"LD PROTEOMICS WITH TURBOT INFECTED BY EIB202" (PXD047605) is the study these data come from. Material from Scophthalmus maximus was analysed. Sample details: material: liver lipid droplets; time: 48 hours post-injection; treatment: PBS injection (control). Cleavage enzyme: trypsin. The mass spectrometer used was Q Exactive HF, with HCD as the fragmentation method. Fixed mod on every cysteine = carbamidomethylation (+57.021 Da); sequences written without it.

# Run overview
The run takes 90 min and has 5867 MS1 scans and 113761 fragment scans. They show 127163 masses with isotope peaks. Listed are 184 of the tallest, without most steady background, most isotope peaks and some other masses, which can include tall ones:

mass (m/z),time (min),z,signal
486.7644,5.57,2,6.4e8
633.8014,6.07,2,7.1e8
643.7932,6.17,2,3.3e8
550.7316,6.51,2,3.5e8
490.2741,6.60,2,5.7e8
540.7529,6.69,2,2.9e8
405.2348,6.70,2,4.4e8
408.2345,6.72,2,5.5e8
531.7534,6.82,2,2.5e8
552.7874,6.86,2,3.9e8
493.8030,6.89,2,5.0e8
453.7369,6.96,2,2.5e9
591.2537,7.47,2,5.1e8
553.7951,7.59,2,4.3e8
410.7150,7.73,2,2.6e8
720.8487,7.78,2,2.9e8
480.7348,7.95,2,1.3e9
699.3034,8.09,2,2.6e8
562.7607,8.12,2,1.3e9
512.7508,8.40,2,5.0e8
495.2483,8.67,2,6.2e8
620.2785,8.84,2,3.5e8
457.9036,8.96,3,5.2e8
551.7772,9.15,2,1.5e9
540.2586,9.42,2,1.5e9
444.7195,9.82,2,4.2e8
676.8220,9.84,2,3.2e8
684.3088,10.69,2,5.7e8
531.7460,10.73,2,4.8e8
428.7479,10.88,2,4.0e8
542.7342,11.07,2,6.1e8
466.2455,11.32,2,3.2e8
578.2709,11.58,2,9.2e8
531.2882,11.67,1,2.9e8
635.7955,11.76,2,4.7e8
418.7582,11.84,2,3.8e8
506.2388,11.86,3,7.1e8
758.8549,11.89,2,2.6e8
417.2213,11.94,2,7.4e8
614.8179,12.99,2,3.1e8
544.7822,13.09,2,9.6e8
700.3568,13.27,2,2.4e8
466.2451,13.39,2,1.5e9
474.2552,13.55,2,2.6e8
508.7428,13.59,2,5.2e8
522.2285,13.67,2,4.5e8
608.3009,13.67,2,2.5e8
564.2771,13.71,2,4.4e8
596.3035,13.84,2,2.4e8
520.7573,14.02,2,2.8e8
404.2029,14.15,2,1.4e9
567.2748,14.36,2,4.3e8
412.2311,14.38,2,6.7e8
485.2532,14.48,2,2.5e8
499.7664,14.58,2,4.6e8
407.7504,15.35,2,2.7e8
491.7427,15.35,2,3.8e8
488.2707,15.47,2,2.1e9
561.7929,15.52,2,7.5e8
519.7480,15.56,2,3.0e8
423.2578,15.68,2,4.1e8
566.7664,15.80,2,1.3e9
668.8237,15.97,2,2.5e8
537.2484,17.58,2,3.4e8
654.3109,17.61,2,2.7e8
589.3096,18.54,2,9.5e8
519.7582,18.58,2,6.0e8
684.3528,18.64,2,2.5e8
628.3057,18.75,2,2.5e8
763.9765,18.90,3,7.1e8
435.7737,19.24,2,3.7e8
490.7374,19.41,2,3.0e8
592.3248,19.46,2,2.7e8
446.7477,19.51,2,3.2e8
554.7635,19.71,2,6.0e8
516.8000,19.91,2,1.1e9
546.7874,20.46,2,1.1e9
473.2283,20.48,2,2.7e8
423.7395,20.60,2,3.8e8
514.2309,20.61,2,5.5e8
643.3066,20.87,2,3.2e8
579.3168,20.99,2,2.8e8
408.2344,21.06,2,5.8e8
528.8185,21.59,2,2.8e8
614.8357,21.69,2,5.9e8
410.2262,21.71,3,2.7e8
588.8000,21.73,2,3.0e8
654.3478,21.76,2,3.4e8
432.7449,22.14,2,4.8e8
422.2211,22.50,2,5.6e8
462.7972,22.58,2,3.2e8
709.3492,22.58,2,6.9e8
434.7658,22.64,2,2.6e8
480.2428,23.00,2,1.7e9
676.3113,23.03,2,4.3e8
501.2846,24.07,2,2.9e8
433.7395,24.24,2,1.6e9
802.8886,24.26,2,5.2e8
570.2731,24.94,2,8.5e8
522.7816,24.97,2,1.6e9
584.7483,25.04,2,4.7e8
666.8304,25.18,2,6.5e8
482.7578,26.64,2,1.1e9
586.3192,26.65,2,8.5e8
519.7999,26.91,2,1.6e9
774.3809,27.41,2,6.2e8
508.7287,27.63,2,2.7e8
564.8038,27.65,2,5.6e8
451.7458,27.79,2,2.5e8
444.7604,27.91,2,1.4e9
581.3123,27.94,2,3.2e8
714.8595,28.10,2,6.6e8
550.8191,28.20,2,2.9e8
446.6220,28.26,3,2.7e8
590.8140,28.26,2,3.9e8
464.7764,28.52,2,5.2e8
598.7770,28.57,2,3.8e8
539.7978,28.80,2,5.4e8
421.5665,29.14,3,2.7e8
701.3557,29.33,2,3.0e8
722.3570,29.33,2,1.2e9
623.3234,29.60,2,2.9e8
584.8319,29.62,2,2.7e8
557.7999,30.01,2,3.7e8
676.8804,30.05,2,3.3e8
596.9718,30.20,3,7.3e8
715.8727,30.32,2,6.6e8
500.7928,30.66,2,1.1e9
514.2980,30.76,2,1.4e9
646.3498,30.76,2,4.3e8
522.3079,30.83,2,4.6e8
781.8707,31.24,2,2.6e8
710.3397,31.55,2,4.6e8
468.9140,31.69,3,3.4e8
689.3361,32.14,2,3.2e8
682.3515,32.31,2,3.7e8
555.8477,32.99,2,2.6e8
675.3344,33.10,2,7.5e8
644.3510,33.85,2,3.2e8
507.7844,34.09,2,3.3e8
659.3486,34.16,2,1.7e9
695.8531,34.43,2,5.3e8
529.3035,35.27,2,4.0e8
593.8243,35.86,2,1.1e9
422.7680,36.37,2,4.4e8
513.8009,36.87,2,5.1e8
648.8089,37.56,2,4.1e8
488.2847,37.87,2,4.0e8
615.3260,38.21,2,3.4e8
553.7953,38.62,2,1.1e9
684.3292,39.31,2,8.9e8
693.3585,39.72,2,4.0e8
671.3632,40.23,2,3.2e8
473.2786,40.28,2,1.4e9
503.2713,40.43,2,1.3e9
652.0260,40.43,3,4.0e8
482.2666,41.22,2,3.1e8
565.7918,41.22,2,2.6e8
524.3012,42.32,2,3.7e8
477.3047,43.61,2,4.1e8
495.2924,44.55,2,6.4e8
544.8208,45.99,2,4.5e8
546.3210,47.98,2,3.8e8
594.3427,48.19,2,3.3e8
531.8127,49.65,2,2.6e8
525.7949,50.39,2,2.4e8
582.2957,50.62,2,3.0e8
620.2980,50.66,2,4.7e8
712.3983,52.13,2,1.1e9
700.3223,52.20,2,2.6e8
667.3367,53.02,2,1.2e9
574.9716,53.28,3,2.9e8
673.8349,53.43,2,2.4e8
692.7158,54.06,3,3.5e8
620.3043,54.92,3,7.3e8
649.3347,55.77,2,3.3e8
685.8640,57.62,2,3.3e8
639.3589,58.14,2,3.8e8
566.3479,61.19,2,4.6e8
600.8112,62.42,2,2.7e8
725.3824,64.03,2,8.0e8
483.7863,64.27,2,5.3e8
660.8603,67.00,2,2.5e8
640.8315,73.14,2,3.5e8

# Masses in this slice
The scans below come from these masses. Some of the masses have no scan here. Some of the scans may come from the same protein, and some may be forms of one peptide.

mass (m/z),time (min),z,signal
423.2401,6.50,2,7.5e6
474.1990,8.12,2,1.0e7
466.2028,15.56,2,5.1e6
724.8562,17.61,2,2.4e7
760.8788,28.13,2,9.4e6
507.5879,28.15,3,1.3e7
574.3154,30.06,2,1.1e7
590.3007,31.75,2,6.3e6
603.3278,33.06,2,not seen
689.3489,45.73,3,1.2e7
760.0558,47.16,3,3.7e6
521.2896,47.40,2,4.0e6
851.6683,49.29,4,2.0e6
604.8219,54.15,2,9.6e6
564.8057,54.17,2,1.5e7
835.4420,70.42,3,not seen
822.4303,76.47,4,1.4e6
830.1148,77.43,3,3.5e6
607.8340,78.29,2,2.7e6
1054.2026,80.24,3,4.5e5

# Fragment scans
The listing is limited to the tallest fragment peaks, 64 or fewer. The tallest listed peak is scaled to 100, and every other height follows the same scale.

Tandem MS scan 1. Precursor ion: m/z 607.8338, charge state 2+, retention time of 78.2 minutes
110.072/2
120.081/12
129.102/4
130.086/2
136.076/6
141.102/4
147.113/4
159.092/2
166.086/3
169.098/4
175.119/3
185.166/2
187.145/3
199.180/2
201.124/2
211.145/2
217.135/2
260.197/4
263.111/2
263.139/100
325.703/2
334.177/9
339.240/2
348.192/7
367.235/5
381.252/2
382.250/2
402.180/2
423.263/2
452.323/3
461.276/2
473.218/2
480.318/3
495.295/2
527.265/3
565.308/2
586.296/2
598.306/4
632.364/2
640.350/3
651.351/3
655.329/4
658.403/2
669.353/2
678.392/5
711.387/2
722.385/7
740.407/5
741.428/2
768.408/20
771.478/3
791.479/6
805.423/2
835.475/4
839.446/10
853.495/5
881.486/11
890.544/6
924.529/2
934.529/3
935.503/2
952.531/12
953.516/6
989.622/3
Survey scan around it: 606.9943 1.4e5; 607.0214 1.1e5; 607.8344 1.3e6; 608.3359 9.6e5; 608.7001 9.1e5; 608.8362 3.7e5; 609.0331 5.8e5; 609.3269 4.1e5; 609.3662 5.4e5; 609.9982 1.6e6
Explained peaks: [(166.086, "y1 +F"), (263.139, "y2 +P"), (334.177, "y3 +A"), (211.145, "b2 +LP"), (381.252, "b4 +LG"), (480.318, "b5 +V"), (640.350, "b6 +C"), (711.387, "b7 +A"), (768.408, "b8 +G"), (881.486, "b9 +I"), (952.531, "b10 +A"), (934.529, "b10-H2O"), (452.323, "a5"), (853.495, "a9"), (924.529, "a10"), (141.102, "int AP-CO"), (169.098, "int AP"), (367.235, "int PLGV"), (402.180, "int CAGI"), (527.265, "int PLGVC"), (598.306, "int PLGVCA"), (120.081, "imm(F)")]
Top hit: LPLGVCAGIAPF (0.50); or LPIGVCAGIAPF (0.50)
These differ only by I and L, which have the same mass.

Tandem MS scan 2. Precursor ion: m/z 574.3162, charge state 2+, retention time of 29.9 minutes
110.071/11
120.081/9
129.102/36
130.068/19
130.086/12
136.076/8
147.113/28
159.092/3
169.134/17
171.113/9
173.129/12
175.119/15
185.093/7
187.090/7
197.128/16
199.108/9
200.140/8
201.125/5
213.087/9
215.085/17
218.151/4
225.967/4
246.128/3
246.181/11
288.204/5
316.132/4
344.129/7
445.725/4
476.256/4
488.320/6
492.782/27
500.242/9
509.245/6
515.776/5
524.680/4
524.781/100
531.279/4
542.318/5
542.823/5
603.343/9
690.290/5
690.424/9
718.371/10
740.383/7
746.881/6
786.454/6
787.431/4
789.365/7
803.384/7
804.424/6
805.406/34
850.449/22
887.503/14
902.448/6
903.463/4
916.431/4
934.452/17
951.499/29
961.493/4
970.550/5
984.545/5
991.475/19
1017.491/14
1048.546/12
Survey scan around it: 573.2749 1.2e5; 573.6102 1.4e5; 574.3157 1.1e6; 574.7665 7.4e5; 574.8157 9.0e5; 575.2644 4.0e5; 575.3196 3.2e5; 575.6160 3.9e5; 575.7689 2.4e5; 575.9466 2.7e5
Explained peaks: [(147.113, "y1 +K"), (246.181, "y2 +V"), (690.424, "y6"), (850.449, "y7 +C"), (951.499, "y8 +T"), (476.256, "y8++"), (1048.546, "y9 +P"), (524.781, "y9++"), (197.128, "b2 +VP"), (789.365, "b7"), (902.448, "b8 +L"), (129.102, "y1-H2O"), (130.086, "y1-NH3"), (786.454, "y7-CH4SO"), (887.503, "y8-CH4SO"), (492.782, "y9-CH4SO++"), (515.776, "y9-H2O++"), (169.134, "a2"), (542.318, "p-CH4SO++"), (690.290, "int PTCAM(+15.99)L"), (542.823, "p-CH4SO++ iso1")]
Top hit: VPTCAM(+15.99)LLVK (0.99)

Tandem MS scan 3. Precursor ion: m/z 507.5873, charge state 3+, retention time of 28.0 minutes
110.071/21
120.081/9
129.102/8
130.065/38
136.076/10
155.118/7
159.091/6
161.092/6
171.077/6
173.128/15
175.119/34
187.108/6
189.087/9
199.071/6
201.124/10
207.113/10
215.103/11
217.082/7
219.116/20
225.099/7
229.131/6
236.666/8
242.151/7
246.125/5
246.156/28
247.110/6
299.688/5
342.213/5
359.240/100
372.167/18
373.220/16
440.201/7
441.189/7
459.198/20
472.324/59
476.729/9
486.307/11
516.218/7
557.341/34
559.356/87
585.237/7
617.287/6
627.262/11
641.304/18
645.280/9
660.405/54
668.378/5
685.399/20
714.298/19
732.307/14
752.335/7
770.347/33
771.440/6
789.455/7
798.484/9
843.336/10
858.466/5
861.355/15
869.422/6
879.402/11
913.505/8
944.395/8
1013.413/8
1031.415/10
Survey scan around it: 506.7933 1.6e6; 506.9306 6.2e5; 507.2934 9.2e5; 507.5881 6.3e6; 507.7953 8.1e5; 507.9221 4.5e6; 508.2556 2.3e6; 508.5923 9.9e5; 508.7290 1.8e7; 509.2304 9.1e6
Explained peaks: [(175.119, "y1 +R"), (246.156, "y2 +A"), (359.240, "y3 +L"), (472.324, "y4 +I"), (236.666, "y4++"), (559.356, "y5 +S"), (660.405, "y6 +T"), (372.167, "b3 +AYH"), (459.198, "b4 +S"), (645.280, "b5 +W"), (732.307, "b6 +S"), (861.355, "b7 +E"), (229.131, "y2-NH3"), (342.213, "y3-NH3"), (771.440, "y7-H2O"), (858.466, "y8-H2O"), (441.189, "b4-H2O"), (627.262, "b5-H2O"), (714.298, "b6-H2O"), (843.336, "b7-H2O"), (944.395, "b8-H2O"), (1031.415, "b9-H2O"), (516.218, "b9-H2O++"), (207.113, "a2"), (617.287, "a5"), (161.092, "int TS-CO"), (171.077, "int TS-H2O"), (173.128, "int SI-CO"), (189.087, "int TS"), (199.071, "int SE-H2O"), (201.124, "int SI"), (217.082, "int SE"), (225.099, "int HS"), (110.071, "imm(H)"), (136.076, "imm(Y)"), (159.091, "imm(W)")]
Top hit: AYHSWSETSILAR (0.99)
Likely co-fragmented peptide: VDLQALPTR, charge 2, m/z 506.79; its peaks: b2 215.103, y3 373.220, y4 486.307, y5 557.341, y6 685.399, y7 798.484, y8 913.505

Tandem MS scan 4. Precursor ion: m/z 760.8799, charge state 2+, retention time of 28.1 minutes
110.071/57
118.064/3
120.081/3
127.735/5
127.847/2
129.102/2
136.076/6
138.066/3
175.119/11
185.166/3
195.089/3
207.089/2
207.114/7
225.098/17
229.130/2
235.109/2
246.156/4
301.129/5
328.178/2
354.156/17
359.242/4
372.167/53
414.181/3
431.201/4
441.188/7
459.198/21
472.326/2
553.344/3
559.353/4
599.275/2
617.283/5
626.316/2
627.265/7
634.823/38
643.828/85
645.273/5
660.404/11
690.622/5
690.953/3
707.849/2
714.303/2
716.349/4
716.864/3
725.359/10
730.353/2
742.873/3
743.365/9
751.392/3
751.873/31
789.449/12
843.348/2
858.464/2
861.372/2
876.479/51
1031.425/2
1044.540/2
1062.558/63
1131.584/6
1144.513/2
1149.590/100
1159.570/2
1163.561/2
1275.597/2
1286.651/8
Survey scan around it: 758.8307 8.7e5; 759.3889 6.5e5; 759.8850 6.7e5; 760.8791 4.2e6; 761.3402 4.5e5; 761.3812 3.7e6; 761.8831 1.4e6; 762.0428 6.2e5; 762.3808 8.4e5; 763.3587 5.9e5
The same neutral mass as scan 3, at another charge and at about the same time. The peaks in common include that scan's b4, b5, y1, y2, y3, y4, y5 and y6.
Explained peaks: [(175.119, "y1 +R"), (246.156, "y2 +A"), (359.242, "y3 +L"), (472.326, "y4 +I"), (559.353, "y5 +S"), (660.404, "y6 +T"), (789.449, "y7 +E"), (876.479, "y8 +S"), (1062.558, "y9 +W"), (1149.590, "y10 +S"), (1286.651, "y11 +H"), (643.828, "y11++"), (725.359, "y12++ +Y"), (235.109, "b2 +AY"), (372.167, "b3 +H"), (459.198, "b4 +S"), (645.273, "b5 +W"), (1275.597, "b11"), (229.130, "y2-NH3"), (858.464, "y8-H2O"), (1044.540, "y9-H2O"), (1131.584, "y10-H2O"), (634.823, "y11-H2O++"), (716.349, "y12-H2O++"), (354.156, "b3-H2O"), (441.188, "b4-H2O"), (627.265, "b5-H2O"), (714.303, "b6-H2O"), (843.348, "b7-H2O"), (1031.425, "b9-H2O"), (1144.513, "b10-H2O"), (207.114, "a2"), (431.201, "a4"), (617.283, "a5"), (751.873, "p-H2O++"), (207.089, "int HS-H2O"), (225.098, "int HS"), (301.129, "int YH"), (110.071, "imm(H)"), (136.076, "imm(Y)")]
Top hit: AYHSWSETSILAR (0.99)

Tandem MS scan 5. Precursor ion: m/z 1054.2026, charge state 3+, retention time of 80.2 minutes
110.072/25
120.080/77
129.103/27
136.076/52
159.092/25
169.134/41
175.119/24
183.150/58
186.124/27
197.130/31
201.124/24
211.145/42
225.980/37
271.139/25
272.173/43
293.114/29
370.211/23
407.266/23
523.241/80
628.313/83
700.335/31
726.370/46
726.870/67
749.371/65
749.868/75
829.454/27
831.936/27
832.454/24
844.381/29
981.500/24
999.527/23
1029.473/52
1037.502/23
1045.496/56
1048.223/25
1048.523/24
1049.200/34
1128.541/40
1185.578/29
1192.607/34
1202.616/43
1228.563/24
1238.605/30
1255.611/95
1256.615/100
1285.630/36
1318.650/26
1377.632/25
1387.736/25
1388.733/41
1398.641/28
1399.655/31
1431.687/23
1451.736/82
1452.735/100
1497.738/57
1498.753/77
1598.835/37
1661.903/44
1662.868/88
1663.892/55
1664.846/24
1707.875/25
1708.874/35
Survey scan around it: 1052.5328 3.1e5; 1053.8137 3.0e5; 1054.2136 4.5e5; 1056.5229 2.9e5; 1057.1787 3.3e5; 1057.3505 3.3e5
Explained peaks: [(175.119, "y1 +R"), (1045.496, "y9"), (523.241, "y9++"), (1255.611, "y11 +PL"), (628.313, "y11++"), (1451.736, "y13 +PV"), (726.370, "y13++"), (1661.903, "y15 +PI"), (1498.753, "y28++"), (844.381, "b7"), (1029.473, "b9 +GQ"), (1128.541, "b10 +V"), (1399.655, "b13 +GVN(+0.98)"), (700.335, "b13++"), (749.868, "b14++ +V"), (1708.874, "b16 +PI"), (1238.605, "y11-NH3"), (1387.736, "y13-CH4SO"), (407.266, "int VPIP"), (110.072, "imm(H)"), (120.080, "imm(F)"), (136.076, "imm(Y)"), (726.870, "y13++ iso1"), (1256.615, "y11 iso1"), (1388.733, "y13-CH4SO iso1"), (1452.735, "y13 iso1")]
Top hit: YTHEVDVGQVGVN(+0.98)VPIPVPLPM(+15.99)FSFTGSR isolated at M+1 (0.50); or YTHEVDVGQVGVNVPIPVPLPM(+15.99)FSFTGSR isolated at M+2 (0.40)
Either deamidation, or the instrument picked a heavier isotope.

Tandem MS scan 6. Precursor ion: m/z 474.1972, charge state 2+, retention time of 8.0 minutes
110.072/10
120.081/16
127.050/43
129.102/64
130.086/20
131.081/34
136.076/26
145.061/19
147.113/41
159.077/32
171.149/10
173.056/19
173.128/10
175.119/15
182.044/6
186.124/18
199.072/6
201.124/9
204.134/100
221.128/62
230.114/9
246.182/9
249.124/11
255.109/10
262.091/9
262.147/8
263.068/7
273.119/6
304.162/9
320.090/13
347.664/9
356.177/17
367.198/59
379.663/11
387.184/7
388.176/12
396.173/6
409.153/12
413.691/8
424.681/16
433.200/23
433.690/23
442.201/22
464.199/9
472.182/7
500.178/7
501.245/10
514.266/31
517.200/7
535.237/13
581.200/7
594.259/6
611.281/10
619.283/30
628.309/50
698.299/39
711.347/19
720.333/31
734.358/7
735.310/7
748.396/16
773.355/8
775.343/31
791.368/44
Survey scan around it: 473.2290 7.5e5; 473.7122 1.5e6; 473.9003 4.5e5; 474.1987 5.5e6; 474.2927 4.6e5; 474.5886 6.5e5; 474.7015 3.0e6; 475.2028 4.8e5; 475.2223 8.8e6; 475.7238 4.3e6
Explained peaks: [(147.113, "y1 +K"), (204.134, "y2 +G"), (367.198, "y3 +Y"), (514.266, "y4 +F"), (628.309, "y5 +N"), (775.343, "y6 +M(+15.99)"), (388.176, "y6++"), (173.056, "b2 +GD"), (320.090, "b3 +M(+15.99)"), (581.200, "b5 +NF"), (129.102, "y1-H2O"), (130.086, "y1-NH3"), (186.124, "y2-H2O"), (249.124, "y4-NH3++"), (611.281, "y5-NH3"), (711.347, "y6-CH4SO"), (356.177, "y6-CH4SO++"), (379.663, "y6-NH3++"), (145.061, "a2"), (442.201, "p-CH4SO++"), (409.153, "int M(+15.99)NF"), (120.081, "imm(F)"), (136.076, "imm(Y)")]
Top hit: GDM(+15.99)NFYGK (0.90)

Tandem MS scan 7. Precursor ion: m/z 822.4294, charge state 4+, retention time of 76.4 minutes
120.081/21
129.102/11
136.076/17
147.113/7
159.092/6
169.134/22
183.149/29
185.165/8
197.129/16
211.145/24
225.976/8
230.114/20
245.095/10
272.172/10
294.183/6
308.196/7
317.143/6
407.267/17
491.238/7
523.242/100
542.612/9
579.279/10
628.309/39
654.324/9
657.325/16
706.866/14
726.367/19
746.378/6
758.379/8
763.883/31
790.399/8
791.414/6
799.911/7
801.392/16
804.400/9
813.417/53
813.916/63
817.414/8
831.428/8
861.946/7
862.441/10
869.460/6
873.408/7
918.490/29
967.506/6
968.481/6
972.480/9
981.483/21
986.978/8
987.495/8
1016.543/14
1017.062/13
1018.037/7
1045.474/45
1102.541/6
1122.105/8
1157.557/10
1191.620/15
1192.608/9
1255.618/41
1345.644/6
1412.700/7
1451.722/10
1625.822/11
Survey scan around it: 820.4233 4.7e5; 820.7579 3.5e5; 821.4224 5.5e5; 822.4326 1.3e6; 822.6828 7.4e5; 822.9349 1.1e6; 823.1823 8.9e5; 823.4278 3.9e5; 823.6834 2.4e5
Explained peaks: [(654.324, "y6"), (801.392, "y7 +F"), (1045.474, "y9 +PM(+15.99)"), (523.242, "y9++"), (1255.618, "y11 +PL"), (628.309, "y11++"), (1451.722, "y13 +PV"), (726.367, "y13++"), (831.428, "y15++ +PI"), (790.399, "y29++++"), (758.379, "b6"), (873.408, "b7 +D"), (972.480, "b8 +V"), (1157.557, "b10 +GQ"), (579.279, "b10++"), (657.325, "b12++ +VG"), (1412.700, "b13 +V"), (706.866, "b13++"), (763.883, "b14++ +N"), (1625.822, "b15 +V"), (813.417, "b15++"), (542.612, "b15+++"), (861.946, "b16++ +P"), (918.490, "b17++ +I"), (1016.543, "b19++ +PV"), (981.483, "y9-CH4SO"), (491.238, "y9-CH4SO++"), (1191.620, "y11-CH4SO"), (804.400, "b15-H2O++"), (169.134, "int VP-CO"), (183.149, "int PI-CO"), (197.129, "int VP"), (211.145, "int PI"), (245.095, "int PM(+15.99)"), (294.183, "int PVP"), (308.196, "int PIP"), (407.267, "int VPIP"), (120.081, "imm(F)"), (136.076, "imm(Y)"), (813.916, "b15++ iso1"), (862.441, "b16++ iso1")]
Top hit: KYTHEVDVGQVGVNVPIPVPLPM(+15.99)FSFTGSR (0.90)

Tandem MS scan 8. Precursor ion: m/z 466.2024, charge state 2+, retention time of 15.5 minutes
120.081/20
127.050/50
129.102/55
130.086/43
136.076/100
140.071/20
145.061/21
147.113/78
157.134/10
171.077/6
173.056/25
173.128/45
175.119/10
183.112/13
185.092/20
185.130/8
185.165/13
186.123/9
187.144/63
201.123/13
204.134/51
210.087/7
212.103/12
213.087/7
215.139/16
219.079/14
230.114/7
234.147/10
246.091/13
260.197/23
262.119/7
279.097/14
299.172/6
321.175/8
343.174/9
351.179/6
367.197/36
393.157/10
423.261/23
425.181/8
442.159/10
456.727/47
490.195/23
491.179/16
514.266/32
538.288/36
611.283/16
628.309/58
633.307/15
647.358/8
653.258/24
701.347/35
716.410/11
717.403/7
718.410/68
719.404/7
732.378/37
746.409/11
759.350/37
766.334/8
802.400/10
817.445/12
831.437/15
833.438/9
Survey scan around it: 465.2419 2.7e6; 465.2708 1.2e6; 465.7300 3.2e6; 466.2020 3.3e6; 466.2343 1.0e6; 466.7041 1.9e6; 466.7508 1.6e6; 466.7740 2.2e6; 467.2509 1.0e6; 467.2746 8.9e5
Compared with scan 6, this peptide measures about 15.99 Da lighter. Shared peaks include that scan's b2, y1, y2, y3, y4 and y5. Shifted by that mass: that scan's y6 to 759.350.
Explained peaks: [(147.113, "y1 +K"), (204.134, "y2 +G"), (367.197, "y3 +Y"), (514.266, "y4 +F"), (628.309, "y5 +N"), (759.350, "y6 +M"), (173.056, "b2 +GD"), (129.102, "y1-H2O"), (130.086, "y1-NH3"), (186.123, "y2-H2O"), (611.283, "y5-NH3"), (145.061, "a2"), (393.157, "int MNF"), (425.181, "int NFY"), (120.081, "imm(F)"), (136.076, "imm(Y)")]
Top hit: GDMNFYGK (0.99)
Likely co-fragmented peptide: QTYDYLK, charge 2, m/z 465.73; its peaks: b2 230.114, y2 260.197, y3 423.261, y4 538.288, y5 701.347, y6 802.400

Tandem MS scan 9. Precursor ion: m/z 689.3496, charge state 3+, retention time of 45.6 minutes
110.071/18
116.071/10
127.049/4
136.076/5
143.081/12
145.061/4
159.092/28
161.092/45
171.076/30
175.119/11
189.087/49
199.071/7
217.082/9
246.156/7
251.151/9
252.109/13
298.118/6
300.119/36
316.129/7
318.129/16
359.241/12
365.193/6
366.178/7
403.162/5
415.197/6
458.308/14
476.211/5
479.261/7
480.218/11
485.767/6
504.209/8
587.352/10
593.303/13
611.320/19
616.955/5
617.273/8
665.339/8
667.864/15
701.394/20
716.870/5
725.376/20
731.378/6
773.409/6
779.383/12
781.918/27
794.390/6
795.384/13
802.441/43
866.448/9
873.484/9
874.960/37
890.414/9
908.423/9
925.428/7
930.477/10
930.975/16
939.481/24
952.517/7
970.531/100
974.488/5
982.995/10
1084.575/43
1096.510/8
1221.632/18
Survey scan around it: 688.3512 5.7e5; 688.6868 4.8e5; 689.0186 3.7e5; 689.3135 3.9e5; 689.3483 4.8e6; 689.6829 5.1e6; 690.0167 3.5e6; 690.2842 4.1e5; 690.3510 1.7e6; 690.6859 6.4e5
Explained peaks: [(175.119, "y1 +R"), (246.156, "y2 +A"), (359.241, "y3 +I"), (458.308, "y4 +V"), (587.352, "y5 +E"), (701.394, "y6 +N"), (802.441, "y7 +T"), (873.484, "y8 +A"), (970.531, "y9 +P"), (485.767, "y9++"), (1084.575, "y10 +N"), (1221.632, "y11 +H"), (611.320, "y11++"), (667.864, "y12++ +I"), (725.376, "y13++ +D"), (781.918, "y14++ +L"), (874.960, "y15++ +W"), (939.481, "y16++ +E"), (982.995, "y17++ +S"), (189.087, "b2 +TS"), (318.129, "b3 +E"), (504.209, "b4 +W"), (1096.510, "b9"), (952.517, "y9-H2O"), (773.409, "y14-NH3++"), (866.448, "y15-NH3++"), (930.477, "y16-H2O++"), (930.975, "y16-NH3++"), (974.488, "y17-NH3++"), (171.076, "b2-H2O"), (300.119, "b3-H2O"), (161.092, "a2"), (476.211, "a4"), (199.071, "int SE-H2O"), (217.082, "int SE"), (251.151, "int IH"), (252.109, "int HN"), (298.118, "int EW-H2O"), (316.129, "int EW"), (365.193, "int IHN"), (366.178, "int DIH"), (403.162, "int SEW"), (415.197, "int WLD"), (479.261, "int LDIH"), (480.218, "int DIHN"), (110.071, "imm(H)"), (159.092, "imm(W)")]
Top hit: TSEWLDIHNPATNEVIAR (0.99)

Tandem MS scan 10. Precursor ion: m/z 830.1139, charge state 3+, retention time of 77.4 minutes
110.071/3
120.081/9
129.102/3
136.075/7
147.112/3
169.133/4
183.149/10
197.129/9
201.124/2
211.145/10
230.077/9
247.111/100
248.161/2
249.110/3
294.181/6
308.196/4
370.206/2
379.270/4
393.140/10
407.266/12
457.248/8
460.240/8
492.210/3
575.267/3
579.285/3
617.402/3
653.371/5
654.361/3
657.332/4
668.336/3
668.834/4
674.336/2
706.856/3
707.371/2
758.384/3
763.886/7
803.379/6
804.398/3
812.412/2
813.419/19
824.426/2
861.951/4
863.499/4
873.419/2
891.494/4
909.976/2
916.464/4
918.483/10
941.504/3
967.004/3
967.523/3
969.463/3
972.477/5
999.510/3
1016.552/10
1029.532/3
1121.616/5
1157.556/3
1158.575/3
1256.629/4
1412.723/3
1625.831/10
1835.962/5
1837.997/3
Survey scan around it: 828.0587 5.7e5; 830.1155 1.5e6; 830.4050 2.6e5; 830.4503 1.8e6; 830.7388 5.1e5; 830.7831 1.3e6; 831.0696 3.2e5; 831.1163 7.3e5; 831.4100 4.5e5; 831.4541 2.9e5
Against scan 7, this peptide measures about 798.37 Da lighter. Shared peaks include that scan's b13, b13++, b14++, b15, b15++, b16++, b17++ and b19++. Shifted by that mass: scan 7's y9 to 247.111 (y2 here), y11 to 457.248 (y4 here).
Explained peaks: [(247.111, "y2 +PM"), (457.248, "y4 +PL"), (653.371, "y6 +PV"), (863.499, "y8 +PI"), (758.384, "b6"), (873.419, "b7 +D"), (972.477, "b8 +V"), (1157.556, "b10 +GQ"), (579.285, "b10++"), (1256.629, "b11 +V"), (657.332, "b12++ +G"), (1412.723, "b13 +V"), (706.856, "b13++"), (763.886, "b14++ +N"), (1625.831, "b15 +V"), (813.419, "b15++"), (861.951, "b16++ +P"), (1835.962, "b17 +I"), (918.483, "b17++"), (967.004, "b18++ +P"), (1016.552, "b19++ +V"), (1121.616, "b21++ +PL"), (909.976, "b17-NH3++"), (824.426, "p-NH3+++"), (169.133, "int VP-CO"), (183.149, "int PI-CO"), (197.129, "int VP"), (211.145, "int PI"), (294.181, "int PVP"), (308.196, "int PIP"), (370.206, "int VGVN"), (407.266, "int VPIP"), (617.402, "int PIPVPL"), (110.071, "imm(H)"), (136.075, "imm(Y)")]
Top hit: KYTHEVDVGQVGVNVPIPVPLPM (0.99)

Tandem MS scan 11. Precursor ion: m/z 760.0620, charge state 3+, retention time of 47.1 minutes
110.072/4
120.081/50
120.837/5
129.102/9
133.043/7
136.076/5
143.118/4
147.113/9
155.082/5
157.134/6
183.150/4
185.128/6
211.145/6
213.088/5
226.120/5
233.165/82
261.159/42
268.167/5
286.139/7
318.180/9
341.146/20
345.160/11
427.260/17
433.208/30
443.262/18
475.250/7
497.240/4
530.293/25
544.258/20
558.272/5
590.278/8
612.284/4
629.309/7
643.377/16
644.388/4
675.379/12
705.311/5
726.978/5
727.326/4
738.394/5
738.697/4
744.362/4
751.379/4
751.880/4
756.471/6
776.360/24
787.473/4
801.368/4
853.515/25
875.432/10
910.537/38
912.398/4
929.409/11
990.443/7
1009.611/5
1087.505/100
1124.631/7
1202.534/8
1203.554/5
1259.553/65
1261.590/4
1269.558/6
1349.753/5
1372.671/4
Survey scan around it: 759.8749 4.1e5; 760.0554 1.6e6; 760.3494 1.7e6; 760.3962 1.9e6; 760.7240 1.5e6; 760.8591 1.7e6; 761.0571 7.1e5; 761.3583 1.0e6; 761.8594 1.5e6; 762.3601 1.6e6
Explained peaks: [(147.113, "y1 +K"), (443.262, "y4 +PQA"), (530.293, "y5 +S"), (643.377, "y6 +I"), (756.471, "y7 +L"), (853.515, "y8 +P"), (427.260, "y8++"), (910.537, "y9 +G"), (1009.611, "y10 +V"), (1124.631, "y11 +D"), (1349.753, "y14 +PGA"), (675.379, "y14++"), (185.128, "b2 +AL"), (345.160, "b3 +C"), (558.272, "b5 +VN"), (629.309, "b6 +A"), (801.368, "b8 +GD"), (929.409, "b9 +Q"), (1269.558, "b13"), (129.102, "y1-H2O"), (612.284, "b6-NH3"), (912.398, "b9-NH3"), (157.134, "a2"), (226.120, "int PGA"), (268.167, "int GPL"), (286.139, "int ADV"), (341.146, "int DQP"), (497.240, "int PGADVG"), (133.043, "imm(C(cam))")]
Top hit: ALCVNAGDQPGADVGPLISPQAK (0.90)
Likely co-fragmented peptide: FLGDPDVWDQAEK, charge 2, m/z 760.36; its peaks: b2 261.159, b3 318.180, b4 433.208, y4 475.250, y5 590.278, b7 744.362, y6 776.360, y7 875.432, y9 1087.505, y10 1202.534, y11 1259.553

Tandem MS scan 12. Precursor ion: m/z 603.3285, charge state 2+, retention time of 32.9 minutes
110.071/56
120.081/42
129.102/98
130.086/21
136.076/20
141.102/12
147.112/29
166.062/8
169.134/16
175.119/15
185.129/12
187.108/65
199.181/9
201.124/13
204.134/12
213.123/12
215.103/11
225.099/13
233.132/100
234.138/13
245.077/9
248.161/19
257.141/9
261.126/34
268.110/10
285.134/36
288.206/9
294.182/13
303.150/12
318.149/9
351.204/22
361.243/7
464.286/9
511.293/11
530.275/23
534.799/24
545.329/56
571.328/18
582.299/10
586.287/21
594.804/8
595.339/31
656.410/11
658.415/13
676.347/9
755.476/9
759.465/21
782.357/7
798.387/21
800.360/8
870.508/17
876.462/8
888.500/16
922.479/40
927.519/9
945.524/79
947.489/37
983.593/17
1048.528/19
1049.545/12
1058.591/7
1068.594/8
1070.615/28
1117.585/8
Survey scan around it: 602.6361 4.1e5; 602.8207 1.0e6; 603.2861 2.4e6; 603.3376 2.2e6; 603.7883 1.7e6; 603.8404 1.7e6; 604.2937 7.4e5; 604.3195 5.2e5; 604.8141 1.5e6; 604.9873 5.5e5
Explained peaks: [(147.112, "y1 +K"), (248.161, "y2 +T"), (361.243, "y3 +I"), (545.329, "y5 +PS"), (658.415, "y6 +L"), (759.465, "y7 +T"), (888.500, "y8 +E"), (945.524, "y9 +G"), (1058.591, "y10 +L"), (261.126, "b2 +M(+15.99)L"), (318.149, "b3 +G"), (129.102, "y1-H2O"), (130.086, "y1-NH3"), (927.519, "y9-H2O"), (233.132, "a2"), (571.328, "p-CH4SO++"), (594.804, "p-NH3++")]
Top hit: M(+15.99)LGETLPSITK (0.99)

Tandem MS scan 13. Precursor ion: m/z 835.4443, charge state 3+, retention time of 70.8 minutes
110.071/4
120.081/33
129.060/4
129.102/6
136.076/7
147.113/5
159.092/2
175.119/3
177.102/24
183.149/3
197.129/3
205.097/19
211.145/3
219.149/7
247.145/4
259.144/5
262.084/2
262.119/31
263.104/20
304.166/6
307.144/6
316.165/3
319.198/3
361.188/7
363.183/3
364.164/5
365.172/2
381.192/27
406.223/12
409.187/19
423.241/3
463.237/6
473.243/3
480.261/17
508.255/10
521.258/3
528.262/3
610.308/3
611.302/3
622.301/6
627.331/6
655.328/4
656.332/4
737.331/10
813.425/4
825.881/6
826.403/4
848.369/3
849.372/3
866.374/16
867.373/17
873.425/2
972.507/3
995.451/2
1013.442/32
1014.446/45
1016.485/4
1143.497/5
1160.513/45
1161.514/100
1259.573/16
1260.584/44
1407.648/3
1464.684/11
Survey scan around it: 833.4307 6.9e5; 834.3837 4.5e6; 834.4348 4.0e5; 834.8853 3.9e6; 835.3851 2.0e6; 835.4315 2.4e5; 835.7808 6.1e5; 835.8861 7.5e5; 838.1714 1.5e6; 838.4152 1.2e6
Explained peaks: [(263.104, "y2 +P(+15.99)M"), (473.243, "y4 +PL"), (873.425, "b7"), (813.425, "b15++"), (110.071, "imm(H)"), (136.076, "imm(Y)")]
Top hit: KYTHEVDVGQVGVNVPIPVPLP(+15.99)M (0.20); or ERPPRGHVLQAHRPSSAHTGSAR (0.15); or KYTHEVDVGQVGVNVPIPVPLPM(+15.99) (0.05)

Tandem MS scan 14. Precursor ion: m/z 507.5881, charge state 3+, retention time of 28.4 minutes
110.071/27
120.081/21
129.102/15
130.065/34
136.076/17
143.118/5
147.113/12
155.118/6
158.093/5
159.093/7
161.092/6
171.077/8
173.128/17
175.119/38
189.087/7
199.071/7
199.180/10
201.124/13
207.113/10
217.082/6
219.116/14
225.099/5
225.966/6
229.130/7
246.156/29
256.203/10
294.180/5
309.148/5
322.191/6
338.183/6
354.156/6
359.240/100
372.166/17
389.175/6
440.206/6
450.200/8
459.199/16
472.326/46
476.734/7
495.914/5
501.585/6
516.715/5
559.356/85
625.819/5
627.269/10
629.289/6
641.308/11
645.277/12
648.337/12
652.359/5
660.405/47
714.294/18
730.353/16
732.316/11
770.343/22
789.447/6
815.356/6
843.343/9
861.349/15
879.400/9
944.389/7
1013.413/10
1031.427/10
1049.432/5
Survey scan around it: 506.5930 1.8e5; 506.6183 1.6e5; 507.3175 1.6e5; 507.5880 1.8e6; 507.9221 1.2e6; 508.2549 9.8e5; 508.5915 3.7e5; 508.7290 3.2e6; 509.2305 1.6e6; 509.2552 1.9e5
Same precursor as scan 3 and at about the same time. The peaks in common include scan 3's b6, b7, y1, y2, y3, y4, y5 and y6.
Explained peaks: [(175.119, "y1 +R"), (246.156, "y2 +A"), (359.240, "y3 +L"), (472.326, "y4 +I"), (559.356, "y5 +S"), (660.405, "y6 +T"), (789.447, "y7 +E"), (372.166, "b3 +AYH"), (459.199, "b4 +S"), (645.277, "b5 +W"), (732.316, "b6 +S"), (861.349, "b7 +E"), (1049.432, "b9 +TS"), (158.093, "y1-NH3"), (229.130, "y2-NH3"), (322.191, "y6-NH3++"), (354.156, "b3-H2O"), (627.269, "b5-H2O"), (714.294, "b6-H2O"), (843.343, "b7-H2O"), (944.389, "b8-H2O"), (1031.427, "b9-H2O"), (207.113, "a2"), (501.585, "p-H2O+++"), (161.092, "int TS-CO"), (171.077, "int TS-H2O"), (173.128, "int SI-CO"), (189.087, "int TS"), (199.071, "int SE-H2O"), (201.124, "int SI"), (217.082, "int SE"), (225.099, "int HS"), (110.071, "imm(H)"), (136.076, "imm(Y)"), (159.093, "imm(W)")]
Top hit: AYHSWSETSILAR (0.99)

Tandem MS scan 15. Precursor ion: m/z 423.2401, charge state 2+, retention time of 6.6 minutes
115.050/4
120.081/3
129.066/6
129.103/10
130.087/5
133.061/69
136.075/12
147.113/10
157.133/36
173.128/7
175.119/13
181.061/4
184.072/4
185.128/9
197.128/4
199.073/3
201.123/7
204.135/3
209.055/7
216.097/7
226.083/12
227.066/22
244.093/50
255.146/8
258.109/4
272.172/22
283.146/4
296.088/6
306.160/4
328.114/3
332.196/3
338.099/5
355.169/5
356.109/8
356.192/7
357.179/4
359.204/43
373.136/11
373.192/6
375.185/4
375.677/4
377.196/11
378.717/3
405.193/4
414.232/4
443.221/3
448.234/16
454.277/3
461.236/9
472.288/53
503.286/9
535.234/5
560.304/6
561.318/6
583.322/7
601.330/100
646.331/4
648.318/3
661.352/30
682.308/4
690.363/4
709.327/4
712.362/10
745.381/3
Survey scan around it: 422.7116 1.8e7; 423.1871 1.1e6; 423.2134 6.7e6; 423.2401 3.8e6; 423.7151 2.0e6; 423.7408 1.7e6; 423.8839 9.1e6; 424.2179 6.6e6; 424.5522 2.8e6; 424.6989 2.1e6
Explained peaks: [(147.113, "y1 +K"), (204.135, "y2 +G"), (332.196, "y3 +Q"), (461.236, "y4 +E"), (560.304, "y5 +V"), (661.352, "y6 +T"), (185.128, "b2 +AI"), (129.103, "y1-H2O"), (130.087, "y1-NH3"), (443.221, "y4-H2O"), (378.717, "y7-H2O++"), (157.133, "a2"), (414.232, "p-H2O++")]
Top hit: AITVEQGK (0.99)
Likely co-fragmented peptide: KNHAEELAAMR, charge 3, m/z 423.88; its peaks: y1 175.119, y2 306.160, y3 377.196, y4 448.234, y5 561.318, y6 690.363, b6 709.327

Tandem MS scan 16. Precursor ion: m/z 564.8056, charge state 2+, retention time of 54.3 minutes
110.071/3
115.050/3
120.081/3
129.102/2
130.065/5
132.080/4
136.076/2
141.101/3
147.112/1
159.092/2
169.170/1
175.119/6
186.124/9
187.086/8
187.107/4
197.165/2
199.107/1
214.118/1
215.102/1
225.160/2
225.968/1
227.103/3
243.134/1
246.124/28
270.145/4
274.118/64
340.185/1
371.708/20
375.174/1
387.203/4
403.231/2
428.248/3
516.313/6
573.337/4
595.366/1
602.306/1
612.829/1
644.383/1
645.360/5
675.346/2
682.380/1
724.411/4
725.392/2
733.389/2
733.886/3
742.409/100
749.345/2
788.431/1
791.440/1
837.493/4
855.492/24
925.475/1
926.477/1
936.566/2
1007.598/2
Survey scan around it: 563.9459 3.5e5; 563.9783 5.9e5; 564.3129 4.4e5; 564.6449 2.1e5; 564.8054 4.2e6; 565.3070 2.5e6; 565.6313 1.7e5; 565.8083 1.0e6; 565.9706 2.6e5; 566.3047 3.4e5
Explained peaks: [(175.119, "y1 +R"), (403.231, "y3 +VE"), (516.313, "y4 +L"), (645.360, "y5 +E"), (742.409, "y6 +P"), (371.708, "y6++"), (855.492, "y7 +L"), (428.248, "y7++"), (274.118, "b2 +SW"), (387.203, "b3 +L"), (246.124, "a2"), (199.107, "int PE-CO"), (227.103, "int PE"), (243.134, "int EL"), (340.185, "int LPE"), (159.092, "imm(W)")]
Top hit: SWLPELVER (0.99)

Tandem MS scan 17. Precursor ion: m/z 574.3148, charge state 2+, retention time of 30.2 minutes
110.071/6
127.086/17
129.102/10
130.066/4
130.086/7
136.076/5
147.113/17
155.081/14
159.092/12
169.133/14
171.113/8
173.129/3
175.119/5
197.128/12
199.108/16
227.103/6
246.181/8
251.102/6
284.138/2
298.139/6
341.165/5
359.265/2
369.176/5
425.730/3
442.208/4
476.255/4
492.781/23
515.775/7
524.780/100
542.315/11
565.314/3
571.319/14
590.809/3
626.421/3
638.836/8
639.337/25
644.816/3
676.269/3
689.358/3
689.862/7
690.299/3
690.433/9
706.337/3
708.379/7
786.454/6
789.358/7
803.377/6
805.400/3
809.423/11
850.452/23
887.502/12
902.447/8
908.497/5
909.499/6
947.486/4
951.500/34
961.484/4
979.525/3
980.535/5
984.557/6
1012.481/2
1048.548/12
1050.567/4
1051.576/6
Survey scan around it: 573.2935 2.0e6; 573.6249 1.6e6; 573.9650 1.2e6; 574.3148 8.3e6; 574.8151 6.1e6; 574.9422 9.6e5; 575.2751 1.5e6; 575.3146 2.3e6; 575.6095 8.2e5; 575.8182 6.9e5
The same precursor as scan 2 and at about the same time. Shared peaks include scan 2's b8, y1, y2, y7, y8, y8++, y9 and y9++.
Explained peaks: [(147.113, "y1 +K"), (246.181, "y2 +V"), (359.265, "y3 +L"), (850.452, "y7"), (425.730, "y7++"), (951.500, "y8 +T"), (476.255, "y8++"), (1048.548, "y9 +P"), (524.780, "y9++"), (197.128, "b2 +VP"), (789.358, "b7"), (902.447, "b8 +L"), (129.102, "y1-H2O"), (130.086, "y1-NH3"), (626.421, "y6-CH4SO"), (786.454, "y7-CH4SO"), (887.502, "y8-CH4SO"), (984.557, "y9-CH4SO"), (492.781, "y9-CH4SO++"), (515.775, "y9-H2O++"), (169.133, "a2"), (542.315, "p-CH4SO++"), (565.314, "p-H2O++"), (171.113, "int PT-CO"), (199.108, "int PT"), (690.299, "int PTCAM(+15.99)L")]
Top hit: VPTCAM(+15.99)LLVK (0.99)

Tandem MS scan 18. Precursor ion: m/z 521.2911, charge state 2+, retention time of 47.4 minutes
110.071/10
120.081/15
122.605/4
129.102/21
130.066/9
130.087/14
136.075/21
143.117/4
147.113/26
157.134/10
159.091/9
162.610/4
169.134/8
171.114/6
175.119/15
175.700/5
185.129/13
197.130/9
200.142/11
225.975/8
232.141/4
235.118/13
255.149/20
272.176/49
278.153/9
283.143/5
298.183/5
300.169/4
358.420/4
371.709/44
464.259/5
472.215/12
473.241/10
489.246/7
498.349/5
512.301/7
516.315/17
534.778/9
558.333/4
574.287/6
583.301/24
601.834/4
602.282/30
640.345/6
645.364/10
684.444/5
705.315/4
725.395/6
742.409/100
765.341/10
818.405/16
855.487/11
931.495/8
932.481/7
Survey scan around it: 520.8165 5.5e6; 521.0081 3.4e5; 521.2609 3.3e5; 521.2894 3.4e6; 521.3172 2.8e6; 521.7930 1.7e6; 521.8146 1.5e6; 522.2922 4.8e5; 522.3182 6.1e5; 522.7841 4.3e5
Against scan 16, the neutral mass is about 87.03 Da lighter. The peaks in common include that scan's y1, y4, y5, y6, y6++ and y7. Moved by the same mass: that scan's b3 to 300.169 (b2 here).
Explained peaks: [(175.119, "y1 +R"), (516.315, "y4 +LVE"), (645.364, "y5 +E"), (742.409, "y6 +P"), (371.709, "y6++"), (855.487, "y7 +L"), (300.169, "b2 +WL"), (272.176, "a2"), (159.091, "imm(W)")]
Top hit: WLPELVER (0.98)

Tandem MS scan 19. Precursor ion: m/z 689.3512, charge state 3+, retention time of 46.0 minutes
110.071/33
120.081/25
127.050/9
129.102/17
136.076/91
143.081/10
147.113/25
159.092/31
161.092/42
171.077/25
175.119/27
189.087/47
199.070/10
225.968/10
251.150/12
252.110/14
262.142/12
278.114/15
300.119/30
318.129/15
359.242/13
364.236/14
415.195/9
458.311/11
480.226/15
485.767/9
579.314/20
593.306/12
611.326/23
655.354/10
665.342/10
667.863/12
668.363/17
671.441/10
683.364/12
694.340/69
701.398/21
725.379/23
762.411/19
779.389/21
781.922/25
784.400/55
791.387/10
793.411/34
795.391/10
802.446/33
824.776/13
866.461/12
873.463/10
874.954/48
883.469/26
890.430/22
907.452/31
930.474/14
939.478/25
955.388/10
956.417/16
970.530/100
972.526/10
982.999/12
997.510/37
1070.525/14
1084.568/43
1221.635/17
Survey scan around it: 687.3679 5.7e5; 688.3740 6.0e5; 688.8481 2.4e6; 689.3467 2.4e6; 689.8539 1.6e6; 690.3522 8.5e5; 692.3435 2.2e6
The same precursor as scan 9 and at about the same time. Recurring here: scan 9's y11, y11++, y12++, y13++, y14++, y15++, y16++ and y17++.
Explained peaks: [(175.119, "y1 +R"), (359.242, "y3 +IA"), (458.311, "y4 +V"), (701.398, "y6 +NE"), (802.446, "y7 +T"), (873.463, "y8 +A"), (970.530, "y9 +P"), (485.767, "y9++"), (1084.568, "y10 +N"), (1221.635, "y11 +H"), (611.326, "y11++"), (667.863, "y12++ +I"), (725.379, "y13++ +D"), (781.922, "y14++ +L"), (874.954, "y15++ +W"), (939.478, "y16++ +E"), (982.999, "y17++ +S"), (189.087, "b2 +TS"), (318.129, "b3 +E"), (866.461, "y15-NH3++"), (930.474, "y16-H2O++"), (171.077, "b2-H2O"), (300.119, "b3-H2O"), (161.092, "a2"), (251.150, "int IH"), (252.110, "int HN"), (415.195, "int WLD"), (110.071, "imm(H)"), (159.092, "imm(W)"), (668.363, "y12++ iso1")]
Top hit: TSEWLDIHNPATNEVIAR (0.99)

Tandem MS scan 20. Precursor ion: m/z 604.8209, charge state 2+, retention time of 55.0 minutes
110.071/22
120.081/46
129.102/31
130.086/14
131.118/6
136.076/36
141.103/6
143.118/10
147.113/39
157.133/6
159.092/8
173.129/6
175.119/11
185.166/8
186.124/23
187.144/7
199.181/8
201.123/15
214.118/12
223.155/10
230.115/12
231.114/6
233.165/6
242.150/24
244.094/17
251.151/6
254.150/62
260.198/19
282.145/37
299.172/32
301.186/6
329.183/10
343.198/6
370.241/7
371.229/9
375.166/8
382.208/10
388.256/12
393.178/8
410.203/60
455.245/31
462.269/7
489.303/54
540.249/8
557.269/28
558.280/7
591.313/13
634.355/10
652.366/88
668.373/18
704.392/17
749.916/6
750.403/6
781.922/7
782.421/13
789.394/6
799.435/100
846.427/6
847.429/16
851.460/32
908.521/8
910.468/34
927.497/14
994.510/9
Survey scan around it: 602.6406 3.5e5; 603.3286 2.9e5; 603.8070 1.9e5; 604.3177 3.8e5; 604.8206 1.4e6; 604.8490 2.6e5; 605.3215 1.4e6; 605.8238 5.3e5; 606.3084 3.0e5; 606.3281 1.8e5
Explained peaks: [(147.113, "y1 +K"), (260.198, "y2 +I"), (388.256, "y3 +Q"), (489.303, "y4 +T"), (652.366, "y5 +Y"), (799.435, "y6 +F"), (927.497, "y7 +Q"), (282.145, "b3 +(-17.03)-QGI"), (410.203, "b4 +Q"), (557.269, "b5 +F"), (129.102, "y1-H2O"), (130.086, "y1-NH3"), (371.229, "y3-NH3"), (634.355, "y5-H2O"), (910.468, "y7-NH3"), (455.245, "y7-H2O++"), (393.178, "b4-NH3"), (540.249, "b5-NH3"), (254.150, "a3"), (382.208, "a4"), (230.115, "int TQ"), (242.150, "int IQ"), (299.172, "int GIQ"), (343.198, "int TQI"), (120.081, "imm(F)"), (136.076, "imm(Y)")]
Top hit: (-17.03)-QGIQFYTQIK (0.99)
Likely co-fragmented peptide: GADIFLESLSR, charge 2, m/z 604.32; its peaks: y1 175.119, b3 244.094, y4 462.269, y5 591.313, y6 704.392, y7 851.460

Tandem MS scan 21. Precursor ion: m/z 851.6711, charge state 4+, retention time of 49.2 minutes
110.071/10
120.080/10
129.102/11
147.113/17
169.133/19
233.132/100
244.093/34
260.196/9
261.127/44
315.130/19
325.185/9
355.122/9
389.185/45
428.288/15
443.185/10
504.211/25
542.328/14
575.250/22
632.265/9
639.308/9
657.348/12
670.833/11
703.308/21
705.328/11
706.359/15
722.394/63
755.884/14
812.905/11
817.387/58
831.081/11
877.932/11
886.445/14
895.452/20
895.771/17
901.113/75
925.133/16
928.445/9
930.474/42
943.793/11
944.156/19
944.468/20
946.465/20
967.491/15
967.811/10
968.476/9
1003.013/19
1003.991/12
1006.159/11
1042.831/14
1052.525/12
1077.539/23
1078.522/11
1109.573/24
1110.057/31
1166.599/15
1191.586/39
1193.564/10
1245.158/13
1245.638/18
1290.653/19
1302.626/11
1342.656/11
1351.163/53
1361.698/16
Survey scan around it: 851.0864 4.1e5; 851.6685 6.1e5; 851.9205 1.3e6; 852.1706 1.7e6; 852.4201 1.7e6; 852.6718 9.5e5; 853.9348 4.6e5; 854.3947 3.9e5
Explained peaks: [(147.113, "y1 +K"), (260.196, "y2 +I"), (428.288, "y4 +PA"), (542.328, "y5 +N"), (657.348, "y6 +D"), (817.387, "y7 +C"), (930.474, "y8 +I"), (1077.539, "y9 +F"), (1191.586, "y10 +N"), (1290.653, "y11 +V"), (1361.698, "y12 +A"), (877.932, "y16++"), (946.465, "y17++ +H"), (1003.013, "y18++ +I"), (1052.525, "y19++ +V"), (1109.573, "y20++ +N"), (1245.158, "y23++ +GTL"), (1351.163, "y25++ +PD"), (901.113, "y25+++"), (943.793, "y27+++ +GA"), (967.491, "y28+++ +A"), (261.127, "b2 +M(+15.99)L"), (389.185, "b3 +Q"), (504.211, "b4 +D"), (575.250, "b5 +A"), (632.265, "b6 +G"), (703.308, "b7 +A"), (705.328, "b21+++"), (129.102, "y1-H2O"), (1342.656, "y25-NH3++"), (325.185, "b3-CH4SO"), (639.308, "b7-CH4SO"), (233.132, "a2"), (244.093, "int QD"), (315.130, "int QDA"), (110.071, "imm(H)"), (120.080, "imm(F)")]
Top hit: M(+15.99)LQDAGAPDGTLNVIHGQHAAVNFICDNPAIK (0.50); or M(+15.99)LQDAGAPDGTINVIHGQHAAVNFICDNPAIK (0.50)
These differ only by I and L, which have the same mass.

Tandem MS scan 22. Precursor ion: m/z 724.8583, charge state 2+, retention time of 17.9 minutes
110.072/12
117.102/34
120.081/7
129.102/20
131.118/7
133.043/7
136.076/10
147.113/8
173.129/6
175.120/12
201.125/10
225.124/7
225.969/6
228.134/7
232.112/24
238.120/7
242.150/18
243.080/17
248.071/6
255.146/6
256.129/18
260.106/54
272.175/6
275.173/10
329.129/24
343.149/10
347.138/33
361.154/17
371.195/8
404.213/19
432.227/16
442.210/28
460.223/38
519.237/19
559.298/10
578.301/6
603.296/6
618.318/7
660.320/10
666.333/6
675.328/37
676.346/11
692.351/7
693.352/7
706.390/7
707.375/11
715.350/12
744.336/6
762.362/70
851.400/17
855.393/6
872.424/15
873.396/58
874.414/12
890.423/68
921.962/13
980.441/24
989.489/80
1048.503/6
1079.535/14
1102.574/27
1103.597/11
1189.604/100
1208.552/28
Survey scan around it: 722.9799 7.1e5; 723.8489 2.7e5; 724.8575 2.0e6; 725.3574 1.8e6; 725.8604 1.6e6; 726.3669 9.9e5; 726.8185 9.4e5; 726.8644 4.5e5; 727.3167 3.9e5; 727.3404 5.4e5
Explained peaks: [(147.113, "y1 +K"), (275.173, "y3 +GA"), (404.213, "y4 +E"), (519.237, "y5 +D"), (675.328, "y7 +GV"), (762.362, "y8 +S"), (890.423, "y9 +Q"), (989.489, "y10 +V"), (1102.574, "y11 +L"), (1189.604, "y12 +S"), (260.106, "b2 +VC"), (347.138, "b3 +S"), (460.223, "b4 +L"), (559.298, "b5 +V"), (129.102, "y1-H2O"), (201.125, "y2-NH3"), (873.396, "y9-NH3"), (329.129, "b3-H2O"), (442.210, "b4-H2O"), (232.112, "a2"), (432.227, "a4"), (228.134, "int VQ"), (248.071, "int CS"), (361.154, "int CSL"), (133.043, "imm(C(cam))")]
Top hit: VCSLVQSGVDEGAK (0.99)

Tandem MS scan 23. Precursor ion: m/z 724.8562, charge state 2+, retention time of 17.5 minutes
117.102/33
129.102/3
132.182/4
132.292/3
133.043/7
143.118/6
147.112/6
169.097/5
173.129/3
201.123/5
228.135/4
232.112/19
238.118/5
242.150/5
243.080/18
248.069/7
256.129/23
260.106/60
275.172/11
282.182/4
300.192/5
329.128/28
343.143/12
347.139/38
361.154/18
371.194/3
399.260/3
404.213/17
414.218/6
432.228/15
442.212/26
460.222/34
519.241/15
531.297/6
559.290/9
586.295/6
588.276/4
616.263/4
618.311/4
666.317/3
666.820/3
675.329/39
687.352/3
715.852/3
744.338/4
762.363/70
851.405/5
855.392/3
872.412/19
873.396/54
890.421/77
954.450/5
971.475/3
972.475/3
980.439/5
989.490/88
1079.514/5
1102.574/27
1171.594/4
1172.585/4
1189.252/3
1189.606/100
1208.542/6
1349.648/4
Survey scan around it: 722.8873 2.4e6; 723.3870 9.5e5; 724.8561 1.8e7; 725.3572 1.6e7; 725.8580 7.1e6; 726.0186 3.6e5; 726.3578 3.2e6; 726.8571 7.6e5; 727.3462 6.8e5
The same precursor as scan 22 and at about the same time. Recurring here: scan 22's y4, y5, y7, y8, y9, y10, y11 and y12.
Explained peaks: [(147.112, "y1 +K"), (275.172, "y3 +GA"), (404.213, "y4 +E"), (519.241, "y5 +D"), (618.311, "y6 +V"), (675.329, "y7 +G"), (762.363, "y8 +S"), (890.421, "y9 +Q"), (989.490, "y10 +V"), (1102.574, "y11 +L"), (1189.606, "y12 +S"), (1349.648, "y13 +C"), (260.106, "b2 +VC"), (347.139, "b3 +S"), (460.222, "b4 +L"), (559.290, "b5 +V"), (687.352, "b6 +Q"), (129.102, "y1-H2O"), (201.123, "y2-NH3"), (872.412, "y9-H2O"), (873.396, "y9-NH3"), (971.475, "y10-H2O"), (1171.594, "y12-H2O"), (1172.585, "y12-NH3"), (586.295, "y12-H2O++"), (666.317, "y13-H2O++"), (329.128, "b3-H2O"), (442.212, "b4-H2O"), (232.112, "a2"), (432.228, "a4"), (531.297, "a5"), (715.852, "p-H2O++"), (228.135, "int VQ"), (248.069, "int CS"), (282.182, "int SLV-H2O"), (300.192, "int SLV"), (343.143, "int CSL-H2O"), (361.154, "int CSL"), (133.043, "imm(C(cam))"), (666.820, "y13-H2O++ iso1"), (972.475, "y10-H2O iso1")]
Top hit: VCSLVQSGVDEGAK (0.99)
Likely co-fragmented peptide: LQEVESADQQFR, charge 2, m/z 725.35; its peaks: b2 242.150, b3 371.194, y7 851.405, y8 980.439, y9 1079.514

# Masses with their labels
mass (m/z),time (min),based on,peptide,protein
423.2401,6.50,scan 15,AITVEQGK,ALDH6A1
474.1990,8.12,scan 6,GDM(+15.99)NFYGK,ALDH6A1
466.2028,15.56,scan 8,GDMNFYGK,ALDH6A1
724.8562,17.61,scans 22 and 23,VCSLVQSGVDEGAK,ALDH6A1
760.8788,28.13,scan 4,AYHSWSETSILAR,ALDH6A1
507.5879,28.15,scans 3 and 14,AYHSWSETSILAR,ALDH6A1
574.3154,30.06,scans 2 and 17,VPTCAM(+15.99)LLVK,ALDH6A1
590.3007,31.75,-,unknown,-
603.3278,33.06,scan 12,M(+15.99)LGETLPSITK,ALDH6A1
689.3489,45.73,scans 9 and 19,TSEWLDIHNPATNEVIAR,ALDH6A1
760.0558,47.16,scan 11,ALCVNAGDQPGADVGPLISPQAK,ALDH6A1
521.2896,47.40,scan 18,WLPELVER,ALDH6A1
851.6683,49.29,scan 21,M(+15.99)LQDAGAPDGTLNVIHGQHAAVNFICDNPAIK (I or L uncertain),ALDH6A1
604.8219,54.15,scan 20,(-17.03)-QGIQFYTQIK,ALDH6A1
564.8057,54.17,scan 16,SWLPELVER,ALDH6A1
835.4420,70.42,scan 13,KYTHEVDVGQVGVNVPIPVPLP(+15.99)M (only a guess),"ALDH6A1, if the peptide is right"
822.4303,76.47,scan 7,KYTHEVDVGQVGVNVPIPVPLPM(+15.99)FSFTGSR,ALDH6A1
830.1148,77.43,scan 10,KYTHEVDVGQVGVNVPIPVPLPM,ALDH6A1
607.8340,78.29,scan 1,LPLGVCAGIAPF (I or L uncertain),ALDH6A1
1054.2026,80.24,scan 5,YTHEVDVGQVGVN(+0.98)VPIPVPLPM(+15.99)FSFTGSR isolated at M+1 (uncertain),ALDH6A1

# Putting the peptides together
- Scans 1, 2, 3, 4, 5, 6, 7, 8, 9, 10, 11, 12, 14, 15, 16, 17, 18, 19, 20, 21, 22 and 23: 16 peptides of Methylmalonate-semialdehyde/malonate-semialdehyde dehydrogenase [acylating], mitochondrial (ALDH6A1, A0A8D2ZRA8). These scans cover residues 59-76, 95-107, 128-135, 161-171, 180-191, 220-261, 337-345, 348-370, 373-386, 465-494 and 499-516 of its 541 residues. Scan 13 may belong here too.